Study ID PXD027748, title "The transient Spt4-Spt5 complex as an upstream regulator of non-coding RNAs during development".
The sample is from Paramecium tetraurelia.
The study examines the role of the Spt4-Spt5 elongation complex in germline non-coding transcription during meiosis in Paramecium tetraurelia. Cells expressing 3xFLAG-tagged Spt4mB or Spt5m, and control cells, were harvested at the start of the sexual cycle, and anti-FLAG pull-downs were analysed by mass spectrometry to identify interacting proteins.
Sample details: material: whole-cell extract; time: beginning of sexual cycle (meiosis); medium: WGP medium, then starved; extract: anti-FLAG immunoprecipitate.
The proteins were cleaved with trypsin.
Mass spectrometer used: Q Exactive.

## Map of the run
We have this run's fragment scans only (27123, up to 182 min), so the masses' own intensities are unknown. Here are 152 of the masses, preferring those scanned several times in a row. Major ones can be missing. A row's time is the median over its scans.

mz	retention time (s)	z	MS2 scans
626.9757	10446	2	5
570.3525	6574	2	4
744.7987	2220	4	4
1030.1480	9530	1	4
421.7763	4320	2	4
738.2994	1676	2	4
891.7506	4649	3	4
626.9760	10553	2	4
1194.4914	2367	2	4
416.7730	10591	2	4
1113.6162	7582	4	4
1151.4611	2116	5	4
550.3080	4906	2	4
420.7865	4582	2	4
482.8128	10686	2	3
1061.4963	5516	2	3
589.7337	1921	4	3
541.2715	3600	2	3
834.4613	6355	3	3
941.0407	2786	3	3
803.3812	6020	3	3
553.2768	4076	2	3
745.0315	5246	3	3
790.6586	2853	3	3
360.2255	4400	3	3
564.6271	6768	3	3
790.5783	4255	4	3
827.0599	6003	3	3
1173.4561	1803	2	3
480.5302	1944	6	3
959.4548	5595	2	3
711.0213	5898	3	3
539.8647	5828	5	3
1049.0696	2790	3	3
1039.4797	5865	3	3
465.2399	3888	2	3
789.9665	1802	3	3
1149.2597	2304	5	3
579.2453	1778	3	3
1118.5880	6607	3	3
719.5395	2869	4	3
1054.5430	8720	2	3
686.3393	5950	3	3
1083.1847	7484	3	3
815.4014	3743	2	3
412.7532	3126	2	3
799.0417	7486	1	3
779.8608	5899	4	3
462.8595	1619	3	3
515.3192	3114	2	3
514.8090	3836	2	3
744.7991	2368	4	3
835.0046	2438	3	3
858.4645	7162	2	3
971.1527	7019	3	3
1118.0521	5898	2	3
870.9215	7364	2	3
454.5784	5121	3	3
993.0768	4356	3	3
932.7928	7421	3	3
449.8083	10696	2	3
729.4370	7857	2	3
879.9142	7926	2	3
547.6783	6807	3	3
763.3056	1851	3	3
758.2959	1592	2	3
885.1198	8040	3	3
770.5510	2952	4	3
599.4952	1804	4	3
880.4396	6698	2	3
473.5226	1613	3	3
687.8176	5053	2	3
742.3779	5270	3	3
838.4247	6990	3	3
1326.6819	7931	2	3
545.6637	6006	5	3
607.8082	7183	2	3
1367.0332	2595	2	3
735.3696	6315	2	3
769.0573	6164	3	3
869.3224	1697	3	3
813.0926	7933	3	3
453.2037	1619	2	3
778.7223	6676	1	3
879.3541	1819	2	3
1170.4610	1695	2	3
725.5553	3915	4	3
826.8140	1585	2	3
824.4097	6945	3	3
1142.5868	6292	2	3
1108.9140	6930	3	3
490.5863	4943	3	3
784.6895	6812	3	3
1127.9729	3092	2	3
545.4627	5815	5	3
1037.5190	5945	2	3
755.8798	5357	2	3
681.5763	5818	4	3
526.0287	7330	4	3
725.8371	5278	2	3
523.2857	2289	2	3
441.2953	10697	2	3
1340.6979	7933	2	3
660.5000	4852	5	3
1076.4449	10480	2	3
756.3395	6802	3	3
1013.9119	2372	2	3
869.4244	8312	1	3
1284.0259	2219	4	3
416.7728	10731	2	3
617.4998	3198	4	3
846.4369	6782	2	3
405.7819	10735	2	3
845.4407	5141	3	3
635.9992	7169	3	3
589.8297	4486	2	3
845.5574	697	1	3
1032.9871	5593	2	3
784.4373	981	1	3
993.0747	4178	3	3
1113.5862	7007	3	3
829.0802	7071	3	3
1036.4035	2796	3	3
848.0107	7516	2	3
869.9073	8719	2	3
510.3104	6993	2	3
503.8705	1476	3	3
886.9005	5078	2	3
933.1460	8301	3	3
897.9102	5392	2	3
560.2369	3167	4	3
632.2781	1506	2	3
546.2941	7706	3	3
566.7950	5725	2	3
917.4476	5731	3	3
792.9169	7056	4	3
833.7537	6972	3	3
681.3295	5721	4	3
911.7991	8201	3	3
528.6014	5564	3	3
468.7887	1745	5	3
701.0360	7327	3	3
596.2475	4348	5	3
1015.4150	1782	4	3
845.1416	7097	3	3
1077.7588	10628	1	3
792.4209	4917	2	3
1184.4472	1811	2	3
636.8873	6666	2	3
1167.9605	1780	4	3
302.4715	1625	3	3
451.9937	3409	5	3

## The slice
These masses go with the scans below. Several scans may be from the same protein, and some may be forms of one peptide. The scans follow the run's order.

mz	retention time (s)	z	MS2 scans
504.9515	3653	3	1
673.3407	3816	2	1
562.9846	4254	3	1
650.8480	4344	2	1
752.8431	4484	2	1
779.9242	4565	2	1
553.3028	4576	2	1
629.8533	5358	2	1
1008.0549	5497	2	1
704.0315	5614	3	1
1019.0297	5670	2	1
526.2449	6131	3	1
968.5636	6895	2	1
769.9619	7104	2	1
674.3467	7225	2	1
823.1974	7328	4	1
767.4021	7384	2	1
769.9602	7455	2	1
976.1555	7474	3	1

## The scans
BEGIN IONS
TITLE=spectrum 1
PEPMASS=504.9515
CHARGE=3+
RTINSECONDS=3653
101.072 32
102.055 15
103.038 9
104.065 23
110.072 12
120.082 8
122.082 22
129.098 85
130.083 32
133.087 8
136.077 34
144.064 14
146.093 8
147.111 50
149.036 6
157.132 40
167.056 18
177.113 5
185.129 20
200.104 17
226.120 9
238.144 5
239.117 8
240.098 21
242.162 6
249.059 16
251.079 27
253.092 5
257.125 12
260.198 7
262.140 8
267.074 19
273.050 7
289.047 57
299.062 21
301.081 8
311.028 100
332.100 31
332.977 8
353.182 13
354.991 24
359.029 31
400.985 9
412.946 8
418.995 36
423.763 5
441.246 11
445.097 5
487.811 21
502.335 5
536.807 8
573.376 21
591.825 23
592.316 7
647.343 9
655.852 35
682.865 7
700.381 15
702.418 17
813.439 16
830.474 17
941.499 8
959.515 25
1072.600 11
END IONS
Fragment ions: 101.072 imm(Q), 102.055 imm(E), 147.111 y1, 157.132 a2, 185.129 b2, 260.198 y2, 441.246 b4, 502.335 y4, 536.807 y9++, 573.376 y5, 591.825 y10-H2O++, 592.316 y10-NH3++, 655.852 y11-H2O++, 700.381 y12++, 702.418 y6, 813.439 y7-NH3, 830.474 y7, 941.499 y8-H2O, 959.515 y8, 1072.600 y9
Best match: LAQQLEQEANKIK
Match probability: 99%

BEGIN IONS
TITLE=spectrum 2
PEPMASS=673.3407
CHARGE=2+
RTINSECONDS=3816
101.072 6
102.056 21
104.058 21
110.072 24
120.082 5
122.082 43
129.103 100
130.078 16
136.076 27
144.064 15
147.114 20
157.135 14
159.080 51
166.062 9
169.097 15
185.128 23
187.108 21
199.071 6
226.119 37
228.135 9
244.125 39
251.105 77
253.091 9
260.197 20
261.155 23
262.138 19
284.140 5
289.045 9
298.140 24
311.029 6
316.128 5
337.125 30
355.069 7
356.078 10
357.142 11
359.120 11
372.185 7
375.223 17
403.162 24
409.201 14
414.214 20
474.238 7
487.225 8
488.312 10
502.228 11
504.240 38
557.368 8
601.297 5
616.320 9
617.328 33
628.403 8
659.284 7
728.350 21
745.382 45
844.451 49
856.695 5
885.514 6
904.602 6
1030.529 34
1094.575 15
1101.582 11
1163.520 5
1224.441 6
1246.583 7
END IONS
Fragment ions: 101.072 imm(Q), 102.056 imm(E), 129.103 y1-H2O, 147.114 y1, 169.097 b2-H2O, 187.108 b2, 261.155 y2, 298.140 b3-H2O, 372.185 y3-H2O, 403.162 int SEW, 414.214 y7-NH3++, 502.228 b4, 504.240 y4, 601.297 b5, 617.328 y5, 728.350 y6-NH3, 745.382 y6, 844.451 y7, 1030.529 y8
Best match: VSEWVQINENK
Match probability: 99%

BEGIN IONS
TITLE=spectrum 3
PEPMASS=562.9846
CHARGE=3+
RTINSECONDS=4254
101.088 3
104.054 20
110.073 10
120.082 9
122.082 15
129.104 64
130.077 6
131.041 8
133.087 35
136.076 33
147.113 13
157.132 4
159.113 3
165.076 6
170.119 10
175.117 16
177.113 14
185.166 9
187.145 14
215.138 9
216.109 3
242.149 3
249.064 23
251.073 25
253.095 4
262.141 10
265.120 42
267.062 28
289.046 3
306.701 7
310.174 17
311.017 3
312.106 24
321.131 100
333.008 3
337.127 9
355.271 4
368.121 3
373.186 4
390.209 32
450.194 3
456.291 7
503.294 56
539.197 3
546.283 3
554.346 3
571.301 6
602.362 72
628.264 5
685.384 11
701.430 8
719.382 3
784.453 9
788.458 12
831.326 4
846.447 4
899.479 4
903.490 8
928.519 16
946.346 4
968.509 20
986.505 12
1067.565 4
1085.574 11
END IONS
Fragment ions: 175.117 y1, 355.271 b3, 373.186 y3-NH3, 390.209 y3, 503.294 y4, 602.362 y5, 685.384 b6, 701.430 y6, 784.453 b7, 788.458 y7, 899.479 b8, 903.490 y8, 968.509 b9-H2O, 986.505 b9, 1067.565 b10-H2O, 1085.574 b10
Best match: KLLSENVDSVVISQR
Match probability: 99%

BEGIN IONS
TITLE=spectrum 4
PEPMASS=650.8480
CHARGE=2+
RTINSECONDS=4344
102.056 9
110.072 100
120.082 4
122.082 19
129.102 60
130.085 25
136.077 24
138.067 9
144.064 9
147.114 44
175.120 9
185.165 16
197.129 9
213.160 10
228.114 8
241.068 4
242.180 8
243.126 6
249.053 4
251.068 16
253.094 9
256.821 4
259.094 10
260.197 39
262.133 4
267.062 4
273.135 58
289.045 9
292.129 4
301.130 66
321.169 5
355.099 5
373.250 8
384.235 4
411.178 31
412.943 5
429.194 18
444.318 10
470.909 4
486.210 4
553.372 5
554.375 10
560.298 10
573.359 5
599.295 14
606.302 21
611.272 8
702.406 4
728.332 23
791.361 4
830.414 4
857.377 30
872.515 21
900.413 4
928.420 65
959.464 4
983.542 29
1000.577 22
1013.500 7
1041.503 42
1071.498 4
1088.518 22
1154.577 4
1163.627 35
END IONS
Fragment ions: 102.056 imm(E), 110.072 imm(H), 129.102 y1-H2O, 130.085 y1-NH3, 136.077 imm(Y), 147.114 y1, 259.094 int EE, 260.197 y2, 273.135 a2, 292.129 int YQ, 301.130 b2, 411.178 b3-H2O, 429.194 b3, 444.318 y4, 486.210 b4, 573.359 y5, 599.295 b5, 702.406 y6, 728.332 b6, 857.377 b7, 872.515 y8, 928.420 b8, 983.542 y9-NH3, 1000.577 y9, 1041.503 b9, 1154.577 b10, 1163.627 y10
Best match: HYQGLEEAILK
Match probability: 99%

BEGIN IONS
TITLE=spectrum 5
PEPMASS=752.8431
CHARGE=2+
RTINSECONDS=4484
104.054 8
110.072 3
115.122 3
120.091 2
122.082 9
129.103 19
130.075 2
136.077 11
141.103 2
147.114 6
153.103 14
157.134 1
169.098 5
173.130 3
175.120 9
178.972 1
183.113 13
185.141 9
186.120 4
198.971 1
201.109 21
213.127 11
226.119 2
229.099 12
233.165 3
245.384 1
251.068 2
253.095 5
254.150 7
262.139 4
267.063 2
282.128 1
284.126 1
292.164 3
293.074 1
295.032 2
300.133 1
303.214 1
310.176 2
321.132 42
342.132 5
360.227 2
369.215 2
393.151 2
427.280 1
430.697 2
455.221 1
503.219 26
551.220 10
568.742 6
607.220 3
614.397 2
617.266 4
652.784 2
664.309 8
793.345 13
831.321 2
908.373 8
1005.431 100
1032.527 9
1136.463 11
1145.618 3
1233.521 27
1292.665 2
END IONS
Fragment ions: 104.054 imm(M), 141.103 int AP-CO, 169.098 int AP, 173.130 a2, 175.120 y1, 183.113 b2-H2O, 229.099 int PM, 254.150 b3-H2O, 342.132 int PDE, 369.215 b4, 393.151 y3, 503.219 y9++, 551.220 y5, 568.742 y10++, 617.266 y11++, 652.784 y12++, 664.309 y6, 793.345 y7, 908.373 y8, 1005.431 y9, 1136.463 y10, 1233.521 y11
Best match: LSAPMPDELGTCDR
Match probability: 99%

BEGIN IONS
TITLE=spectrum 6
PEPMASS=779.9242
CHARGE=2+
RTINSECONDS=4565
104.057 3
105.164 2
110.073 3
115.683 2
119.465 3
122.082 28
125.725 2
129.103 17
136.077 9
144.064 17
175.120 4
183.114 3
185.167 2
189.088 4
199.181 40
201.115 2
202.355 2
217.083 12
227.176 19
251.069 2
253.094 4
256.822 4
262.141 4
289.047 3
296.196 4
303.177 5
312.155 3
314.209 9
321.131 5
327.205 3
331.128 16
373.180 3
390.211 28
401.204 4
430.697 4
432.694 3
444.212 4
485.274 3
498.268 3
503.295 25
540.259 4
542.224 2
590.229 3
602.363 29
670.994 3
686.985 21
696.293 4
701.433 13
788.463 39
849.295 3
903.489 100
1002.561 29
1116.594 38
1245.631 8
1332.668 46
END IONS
Relative to scan 3, this peptide measures about 128.10 Da lighter. Shared peaks include scan 3's y1, y3, y4, y5, y6, y7 and y8. Moved by the same mass: that scan's b3 to 227.176 (b2 here).
Fragment ions: 175.120 y1, 189.088 int SE-CO, 199.181 a2, 217.083 int SE, 227.176 b2, 296.196 b3-H2O, 303.177 y2, 314.209 b3, 331.128 int SEN, 373.180 y3-NH3, 390.211 y3, 401.204 int VDSV, 444.212 int LSEN, 503.295 y4, 602.363 y5, 701.433 y6, 788.463 y7, 903.489 y8, 1002.561 y9, 1116.594 y10, 1332.668 y12
Best match: LLSENVDSVVISQR
Match probability: 99%

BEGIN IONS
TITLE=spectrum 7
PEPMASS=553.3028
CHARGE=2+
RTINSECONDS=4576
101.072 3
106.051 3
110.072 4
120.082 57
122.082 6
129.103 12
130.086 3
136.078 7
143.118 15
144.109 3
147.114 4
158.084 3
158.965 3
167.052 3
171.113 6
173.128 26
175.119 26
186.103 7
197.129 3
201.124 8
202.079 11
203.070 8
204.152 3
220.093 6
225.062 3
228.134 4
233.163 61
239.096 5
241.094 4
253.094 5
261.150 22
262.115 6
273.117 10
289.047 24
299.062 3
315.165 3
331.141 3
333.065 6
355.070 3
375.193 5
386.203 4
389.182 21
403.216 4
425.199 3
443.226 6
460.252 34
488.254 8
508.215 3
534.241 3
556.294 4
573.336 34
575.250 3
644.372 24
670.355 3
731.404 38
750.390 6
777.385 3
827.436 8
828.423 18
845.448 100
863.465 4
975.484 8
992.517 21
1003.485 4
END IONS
Fragment ions: 120.082 imm(F), 143.118 int LG-CO, 171.113 int LG, 175.119 y1, 233.163 a2, 273.117 y2-NH3, 386.203 y3-NH3, 443.226 y4-NH3, 460.252 y4, 488.254 y9-NH3++, 573.336 y5, 644.372 y6, 731.404 y7, 827.436 y8-H2O, 828.423 y8-NH3, 845.448 y8, 975.484 y9-NH3, 992.517 y9
Best match: LFNSALGIDR
Match probability: 99%

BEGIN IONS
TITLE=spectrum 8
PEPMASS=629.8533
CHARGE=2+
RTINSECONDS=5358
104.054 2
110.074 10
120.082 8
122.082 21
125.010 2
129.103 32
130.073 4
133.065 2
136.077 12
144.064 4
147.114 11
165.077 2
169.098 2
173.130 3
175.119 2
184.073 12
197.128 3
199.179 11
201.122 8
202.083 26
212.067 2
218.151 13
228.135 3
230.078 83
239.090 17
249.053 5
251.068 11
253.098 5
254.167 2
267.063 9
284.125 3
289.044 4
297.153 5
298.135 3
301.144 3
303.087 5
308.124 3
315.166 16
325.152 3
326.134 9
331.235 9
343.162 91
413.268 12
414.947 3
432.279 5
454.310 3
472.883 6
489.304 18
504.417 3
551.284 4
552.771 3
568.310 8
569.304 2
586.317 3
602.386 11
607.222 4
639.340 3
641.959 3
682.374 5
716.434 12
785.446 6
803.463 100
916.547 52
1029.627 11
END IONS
Fragment ions: 129.103 y1-H2O, 147.114 y1, 201.122 y2-NH3, 202.083 a2, 212.067 b2-H2O, 218.151 y2, 228.135 int NL, 230.078 b2, 315.166 a3, 325.152 b3-H2O, 326.134 b3-NH3, 331.235 y3, 343.162 b3, 432.279 y4, 489.304 y5, 602.386 y6, 716.434 y7, 785.446 y8-H2O, 803.463 y8, 916.547 y9, 1029.627 y10
Best match: NDLISNLGTIAK
Match probability: 99%

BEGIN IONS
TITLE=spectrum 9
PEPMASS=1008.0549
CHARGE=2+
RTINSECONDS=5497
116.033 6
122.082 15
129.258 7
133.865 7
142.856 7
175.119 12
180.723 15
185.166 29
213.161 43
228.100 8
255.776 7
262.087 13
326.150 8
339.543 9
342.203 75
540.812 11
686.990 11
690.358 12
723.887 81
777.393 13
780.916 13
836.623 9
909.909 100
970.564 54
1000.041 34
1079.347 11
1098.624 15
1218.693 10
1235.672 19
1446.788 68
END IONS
Fragment ions: 175.119 y1, 185.166 a2, 213.161 b2, 342.203 b3, 540.812 y9-H2O++, 723.887 y12++, 780.916 y13++, 970.564 y8, 1098.624 y9, 1235.672 y10, 1446.788 y12
Best match: IVEINPNHQAIQELLQR
Match probability: 99%

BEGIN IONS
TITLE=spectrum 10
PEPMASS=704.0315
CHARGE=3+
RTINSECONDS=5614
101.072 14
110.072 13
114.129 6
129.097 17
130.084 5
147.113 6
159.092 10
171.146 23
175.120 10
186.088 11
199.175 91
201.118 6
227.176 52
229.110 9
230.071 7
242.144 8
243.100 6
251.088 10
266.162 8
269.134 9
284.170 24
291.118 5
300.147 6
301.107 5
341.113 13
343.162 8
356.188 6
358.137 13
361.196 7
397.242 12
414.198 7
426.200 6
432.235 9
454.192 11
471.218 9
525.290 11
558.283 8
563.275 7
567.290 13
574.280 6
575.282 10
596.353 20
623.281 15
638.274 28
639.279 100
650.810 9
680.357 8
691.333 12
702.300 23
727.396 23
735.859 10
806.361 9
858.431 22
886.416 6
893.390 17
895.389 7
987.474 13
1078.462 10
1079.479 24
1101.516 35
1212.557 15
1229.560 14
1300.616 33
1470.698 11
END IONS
Fragment ions: 101.072 imm(Q), 110.072 imm(H), 147.113 y1, 227.176 b2, 266.162 y2-H2O, 284.170 y2, 343.162 int IDN, 358.137 int DNAG, 414.198 int IDNA, 596.353 y5, 650.810 y11++, 680.357 b7-NH3, 727.396 y6, 735.859 y13++, 858.431 y7, 987.474 y8, 1101.516 y9, 1212.557 y10-NH3, 1229.560 y10, 1300.616 y11, 1470.698 y13
Best match: ILIDNAGLAQNEMMAQLHK
Match probability: 99%

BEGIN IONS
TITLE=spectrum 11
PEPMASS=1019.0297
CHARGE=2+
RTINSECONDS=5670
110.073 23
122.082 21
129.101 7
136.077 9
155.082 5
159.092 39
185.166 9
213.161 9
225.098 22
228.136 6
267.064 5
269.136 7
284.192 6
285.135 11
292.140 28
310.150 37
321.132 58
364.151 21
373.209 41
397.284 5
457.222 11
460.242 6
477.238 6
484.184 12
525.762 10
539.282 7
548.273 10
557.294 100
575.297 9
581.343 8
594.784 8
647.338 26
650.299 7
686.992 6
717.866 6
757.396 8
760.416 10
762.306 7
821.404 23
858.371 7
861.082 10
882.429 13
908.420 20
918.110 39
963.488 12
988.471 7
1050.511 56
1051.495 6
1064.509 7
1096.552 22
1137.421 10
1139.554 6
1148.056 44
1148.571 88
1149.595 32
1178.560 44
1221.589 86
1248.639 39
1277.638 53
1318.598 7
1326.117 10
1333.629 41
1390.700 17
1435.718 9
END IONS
Fragment ions: 129.101 y1-H2O, 136.077 imm(Y), 185.166 a2, 213.161 b2, 364.151 int YEA, 373.209 y3, 460.242 y4, 539.282 y5-H2O, 557.294 y5, 647.338 b6, 757.396 y7, 760.416 b7, 1064.509 y10, 1178.560 y11, 1277.638 y12, 1390.700 y13
Best match: VLYEAALVNSGYSIPSPEK
Match probability: 99%

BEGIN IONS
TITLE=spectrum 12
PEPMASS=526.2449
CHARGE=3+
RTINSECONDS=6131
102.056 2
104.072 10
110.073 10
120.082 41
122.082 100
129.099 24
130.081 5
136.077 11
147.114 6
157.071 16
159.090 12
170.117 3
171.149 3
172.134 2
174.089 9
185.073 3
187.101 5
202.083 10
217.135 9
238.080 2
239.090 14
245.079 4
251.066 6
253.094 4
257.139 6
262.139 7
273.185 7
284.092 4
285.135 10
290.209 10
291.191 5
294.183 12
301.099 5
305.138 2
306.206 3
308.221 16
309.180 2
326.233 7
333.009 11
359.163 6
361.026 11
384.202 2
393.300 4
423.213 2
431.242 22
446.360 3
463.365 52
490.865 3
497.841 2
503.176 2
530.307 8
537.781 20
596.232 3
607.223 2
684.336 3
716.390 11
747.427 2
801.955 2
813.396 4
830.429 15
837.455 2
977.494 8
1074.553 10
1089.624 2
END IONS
Fragment ions: 102.056 imm(E), 110.073 imm(H), 120.082 imm(F), 147.114 y1, 159.090 imm(W), 174.089 a2, 202.083 b2, 294.183 y2, 384.202 int VHF, 423.213 int WVH, 431.242 y3, 503.176 b5, 530.307 y4, 537.781 y8++, 716.390 y5, 813.396 y6-NH3, 830.429 y6, 977.494 y7, 1074.553 y8
Best match: NSGEDPFNWVHFK
Match probability: 99%

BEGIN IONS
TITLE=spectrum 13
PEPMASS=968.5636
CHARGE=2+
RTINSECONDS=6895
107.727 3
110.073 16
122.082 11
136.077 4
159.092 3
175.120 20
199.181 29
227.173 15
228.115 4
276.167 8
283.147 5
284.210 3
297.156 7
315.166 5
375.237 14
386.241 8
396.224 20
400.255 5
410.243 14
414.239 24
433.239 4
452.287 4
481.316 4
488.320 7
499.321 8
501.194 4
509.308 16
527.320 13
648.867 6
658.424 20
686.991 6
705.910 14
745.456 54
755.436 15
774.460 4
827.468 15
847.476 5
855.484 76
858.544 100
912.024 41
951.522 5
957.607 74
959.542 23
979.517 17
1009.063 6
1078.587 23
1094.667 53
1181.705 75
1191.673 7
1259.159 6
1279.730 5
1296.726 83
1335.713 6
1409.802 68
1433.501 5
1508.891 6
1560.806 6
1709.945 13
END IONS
Fragment ions: 110.073 imm(H), 175.120 y1, 199.181 a2, 227.173 b2, 276.167 y2, 315.166 int LGGS, 375.237 y3, 410.243 b5-H2O, 488.320 y4, 499.321 a6, 509.308 b6-H2O, 527.320 b6, 648.867 y12++, 658.424 y6, 745.456 y7, 755.436 b8, 855.484 y17++, 858.544 y8, 912.024 y18++, 951.522 a10, 957.607 y9, 959.542 precursor-H2O++, 979.517 b10, 1078.587 b11, 1094.667 y10, 1181.705 y11, 1191.673 b12, 1296.726 y12, 1335.713 b14, 1409.802 y13, 1508.891 y14, 1709.945 y17
Best match: ILGGSVLDSHVLSGLIVTR
Match probability: 99%

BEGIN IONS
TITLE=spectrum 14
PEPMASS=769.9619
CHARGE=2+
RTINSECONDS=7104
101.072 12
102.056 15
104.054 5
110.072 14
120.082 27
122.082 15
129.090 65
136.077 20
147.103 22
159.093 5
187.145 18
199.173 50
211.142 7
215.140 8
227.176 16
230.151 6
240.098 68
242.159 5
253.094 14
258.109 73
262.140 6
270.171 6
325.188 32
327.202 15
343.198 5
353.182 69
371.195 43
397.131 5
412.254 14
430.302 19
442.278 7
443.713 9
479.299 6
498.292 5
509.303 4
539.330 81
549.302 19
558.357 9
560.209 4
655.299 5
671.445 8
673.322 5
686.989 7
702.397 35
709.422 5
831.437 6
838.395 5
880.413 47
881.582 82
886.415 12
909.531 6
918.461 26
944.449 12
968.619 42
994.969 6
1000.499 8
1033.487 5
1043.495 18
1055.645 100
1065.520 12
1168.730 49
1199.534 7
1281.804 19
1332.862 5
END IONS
Fragment ions: 101.072 imm(Q), 102.056 a1, 211.142 int PI, 227.176 int LL, 240.098 b2-H2O, 258.109 b2, 343.198 a3, 353.182 b3-H2O, 371.195 b3, 412.254 int IIQG, 430.302 y4, 558.357 y5, 671.445 y6, 881.582 y8, 968.619 y9, 1055.645 y10, 1168.730 y11, 1281.804 y12
Best match: EQLLSSPIIQGLIK
Match probability: 70%
Lower-ranked matches: EQLLSSPIIQGLLK (confidence 25%)

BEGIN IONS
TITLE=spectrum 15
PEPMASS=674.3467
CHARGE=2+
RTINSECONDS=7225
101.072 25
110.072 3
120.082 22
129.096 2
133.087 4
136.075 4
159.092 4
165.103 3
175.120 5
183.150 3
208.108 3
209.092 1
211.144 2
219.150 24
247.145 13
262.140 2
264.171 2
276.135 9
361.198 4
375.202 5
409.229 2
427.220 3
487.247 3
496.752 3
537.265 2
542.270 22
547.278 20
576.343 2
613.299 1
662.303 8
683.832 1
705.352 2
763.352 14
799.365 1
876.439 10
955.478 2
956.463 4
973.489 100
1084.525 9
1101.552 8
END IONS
Fragment ions: 101.072 imm(Q), 120.082 imm(F), 159.092 imm(W), 175.120 y1, 183.150 int PL-CO, 211.144 int PL, 219.150 a2, 247.145 b2, 276.135 int FQ, 361.198 y2, 375.202 b3, 427.220 int PLTD, 487.247 y7++, 542.270 y8-H2O++, 547.278 y3, 613.299 int PLTDW, 662.303 y4, 763.352 y5, 876.439 y6, 955.478 y7-H2O, 956.463 y7-NH3, 973.489 y7, 1084.525 y8-NH3, 1101.552 y8
Best match: VFQPLTDWWR
Match probability: 99%

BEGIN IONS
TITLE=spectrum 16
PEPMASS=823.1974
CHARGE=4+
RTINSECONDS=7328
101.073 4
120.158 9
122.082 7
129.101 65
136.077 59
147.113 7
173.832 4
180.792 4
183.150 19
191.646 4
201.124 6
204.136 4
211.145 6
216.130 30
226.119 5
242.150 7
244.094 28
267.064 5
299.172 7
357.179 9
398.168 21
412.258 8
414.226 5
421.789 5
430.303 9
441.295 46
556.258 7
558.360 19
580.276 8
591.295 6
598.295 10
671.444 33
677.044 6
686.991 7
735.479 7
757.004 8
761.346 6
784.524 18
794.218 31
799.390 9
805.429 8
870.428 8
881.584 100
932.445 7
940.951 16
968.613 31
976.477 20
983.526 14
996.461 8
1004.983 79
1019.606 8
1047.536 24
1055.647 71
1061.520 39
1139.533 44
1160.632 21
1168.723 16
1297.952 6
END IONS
Fragment ions: 129.101 y1-H2O, 136.077 imm(Y), 147.113 y1, 183.150 int PI-CO, 201.124 int SI, 211.145 int PI, 242.150 int QL, 244.094 int QD, 299.172 int IQG, 398.168 int PGQD, 412.258 int IIQG, 430.303 y4, 441.295 y8++, 558.360 y5, 671.444 y6, 784.524 y7, 881.584 y8, 932.445 b17-NH3++, 940.951 b17++, 968.613 y9, 976.477 b9, 996.461 b18-NH3++, 1004.983 b18++, 1055.647 y10, 1061.520 b19++, 1139.533 b10, 1168.723 y11
Best match: SKPGQDSIYYLAGENKEQLLSSPIIQGLIK
Match probability: 90%

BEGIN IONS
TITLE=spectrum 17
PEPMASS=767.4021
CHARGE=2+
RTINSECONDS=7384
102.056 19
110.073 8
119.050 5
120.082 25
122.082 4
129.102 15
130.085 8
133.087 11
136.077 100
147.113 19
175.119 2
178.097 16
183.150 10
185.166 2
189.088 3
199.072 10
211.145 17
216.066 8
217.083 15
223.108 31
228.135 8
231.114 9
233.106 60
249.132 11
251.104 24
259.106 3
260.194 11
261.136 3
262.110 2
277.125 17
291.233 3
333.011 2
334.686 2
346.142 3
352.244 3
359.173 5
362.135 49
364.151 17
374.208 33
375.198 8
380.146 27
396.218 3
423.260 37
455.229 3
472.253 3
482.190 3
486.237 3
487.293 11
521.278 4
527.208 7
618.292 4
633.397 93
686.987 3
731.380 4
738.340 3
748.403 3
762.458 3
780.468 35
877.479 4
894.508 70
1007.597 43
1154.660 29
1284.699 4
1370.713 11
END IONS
Fragment ions: 102.056 imm(E), 120.082 imm(F), 129.102 y1-H2O, 130.085 y1-NH3, 136.077 imm(Y), 147.113 y1, 183.150 int PI-CO, 189.088 int SE-CO, 199.072 int SE-H2O, 211.145 int PI, 217.083 int SE, 223.108 a2, 228.135 int IN, 251.104 b2, 260.194 y2, 346.142 int SEF-H2O, 359.173 int NFP, 362.135 b3-H2O, 364.151 int SEF, 374.208 int PIY, 380.146 b3, 423.260 y3, 472.253 int INFP, 487.293 int PIYL, 521.278 int FPIY, 527.208 b4, 633.397 y5, 780.468 y6, 877.479 y7-NH3, 894.508 y7, 1007.597 y8, 1154.660 y9, 1370.713 y11
Best match: YSEFINFPIYLK
Match probability: 99%

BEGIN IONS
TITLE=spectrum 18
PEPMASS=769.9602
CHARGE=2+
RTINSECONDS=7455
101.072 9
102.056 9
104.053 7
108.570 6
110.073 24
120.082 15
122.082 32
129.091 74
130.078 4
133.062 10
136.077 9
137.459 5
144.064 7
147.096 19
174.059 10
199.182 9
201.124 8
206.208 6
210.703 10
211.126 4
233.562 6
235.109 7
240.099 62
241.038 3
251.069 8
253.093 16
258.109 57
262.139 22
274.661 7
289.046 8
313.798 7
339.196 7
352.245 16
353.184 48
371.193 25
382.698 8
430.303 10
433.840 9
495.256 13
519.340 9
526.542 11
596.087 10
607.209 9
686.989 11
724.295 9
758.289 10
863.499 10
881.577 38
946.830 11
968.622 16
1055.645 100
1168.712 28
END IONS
Compared with scan 16, this peptide measures about 1750.85 Da lighter. The peaks in common include that scan's y4, y8, y9 and y10.
Fragment ions: 101.072 imm(Q), 102.056 a1, 201.124 int LS, 240.099 b2-H2O, 258.109 b2, 353.184 b3-H2O, 371.193 b3, 430.303 y4, 881.577 y8, 968.622 y9, 1055.645 y10
Best match: EQLLSSPIIQGLIK
Match probability: 65%
Lower-ranked matches: EQLLSSPIIQGLLK (confidence 25%)

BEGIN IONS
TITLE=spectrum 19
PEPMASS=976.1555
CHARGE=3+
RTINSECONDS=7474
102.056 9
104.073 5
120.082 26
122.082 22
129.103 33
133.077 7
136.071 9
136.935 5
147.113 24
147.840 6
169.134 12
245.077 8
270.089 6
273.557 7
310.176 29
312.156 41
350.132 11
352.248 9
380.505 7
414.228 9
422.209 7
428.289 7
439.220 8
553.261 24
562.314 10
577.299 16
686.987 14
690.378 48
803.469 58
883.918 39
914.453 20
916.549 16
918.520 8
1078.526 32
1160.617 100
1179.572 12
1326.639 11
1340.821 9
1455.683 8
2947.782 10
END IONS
Fragment ions: 102.056 imm(E), 120.082 imm(F), 129.103 y1-H2O, 147.113 y1, 245.077 int ED, 310.176 y2, 312.156 int DPV, 350.132 int GYE, 439.220 y3, 553.261 y4, 577.299 b5, 690.378 b6, 803.469 b7, 883.918 y14++, 914.453 y7-NH3, 916.549 b8, 1078.526 y8, 1160.617 b10, 1179.572 y9, 1326.639 y10, 1455.683 y11
Best match: KGYEVLLLEDPVDEFTFQHLNEYK
Match probability: 99%

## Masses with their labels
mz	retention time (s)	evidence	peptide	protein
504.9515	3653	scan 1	LAQQLEQEANKIK	T-complex protein 1 subunit alpha (A0D6W6)
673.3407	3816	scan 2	VSEWVQINENK	a variant or close relative of Histidine kinase/HSP90-like ATPase domain-containing protein (A0CNZ3)
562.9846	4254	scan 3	KLLSENVDSVVISQR	Histidine kinase/HSP90-like ATPase domain-containing protein (A0CNZ3)
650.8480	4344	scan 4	HYQGLEEAILK	T-complex protein 1 subunit alpha (A0D6W6)
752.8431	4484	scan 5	LSAPMPDELGTCDR	T-complex protein 1 subunit alpha (A0D6W6)
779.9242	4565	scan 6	LLSENVDSVVISQR	Histidine kinase/HSP90-like ATPase domain-containing protein (A0CNZ3)
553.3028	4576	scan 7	LFNSALGIDR	Histidine kinase/HSP90-like ATPase domain-containing protein (A0CNZ3)
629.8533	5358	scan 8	NDLISNLGTIAK	Histidine kinase/HSP90-like ATPase domain-containing protein (A0CNZ3)
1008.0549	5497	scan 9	IVEINPNHQAIQELLQR	Histidine kinase/HSP90-like ATPase domain-containing protein (A0CNZ3)
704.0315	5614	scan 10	ILIDNAGLAQNEMMAQLHK	T-complex protein 1 subunit alpha (A0D6W6)
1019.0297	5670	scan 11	VLYEAALVNSGYSIPSPEK	Histidine kinase/HSP90-like ATPase domain-containing protein (A0CNZ3)
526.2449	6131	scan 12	NSGEDPFNWVHFK	Histidine kinase/HSP90-like ATPase domain-containing protein (A0CNZ3)
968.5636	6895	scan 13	ILGGSVLDSHVLSGLIVTR	T-complex protein 1 subunit alpha (A0D6W6)
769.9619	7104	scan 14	EQLLSSPIIQGLIK (I or L uncertain)	Histidine kinase/HSP90-like ATPase domain-containing protein (A0CNZ3)
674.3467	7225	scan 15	VFQPLTDWWR	Histidine kinase/HSP90-like ATPase domain-containing protein (A0CNZ3)
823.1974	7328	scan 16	SKPGQDSIYYLAGENKEQLLSSPIIQGLIK	Histidine kinase/HSP90-like ATPase domain-containing protein (A0CNZ3)
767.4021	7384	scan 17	YSEFINFPIYLK	Histidine kinase/HSP90-like ATPase domain-containing protein (A0CNZ3)
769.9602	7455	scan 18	EQLLSSPIIQGLIK (I or L uncertain)	Histidine kinase/HSP90-like ATPase domain-containing protein (A0CNZ3)
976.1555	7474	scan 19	KGYEVLLLEDPVDEFTFQHLNEYK	Histidine kinase/HSP90-like ATPase domain-containing protein (A0CNZ3)

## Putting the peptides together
- Scans 1, 4, 5, 10 and 13: 5 peptides of T-complex protein 1 subunit alpha (GSPATT00001824001, A0D6W6). These scans cover residues 18-28, 205-223, 334-347, 417-429 and 449-467 of its 539 residues.
- Scans 2, 3, 6, 7, 8, 9, 11, 12, 14, 15, 16, 17, 18 and 19: 13 peptides of Histidine kinase/HSP90-like ATPase domain-containing protein (GSPATT00038779001, A0CNZ3) or of its close relatives.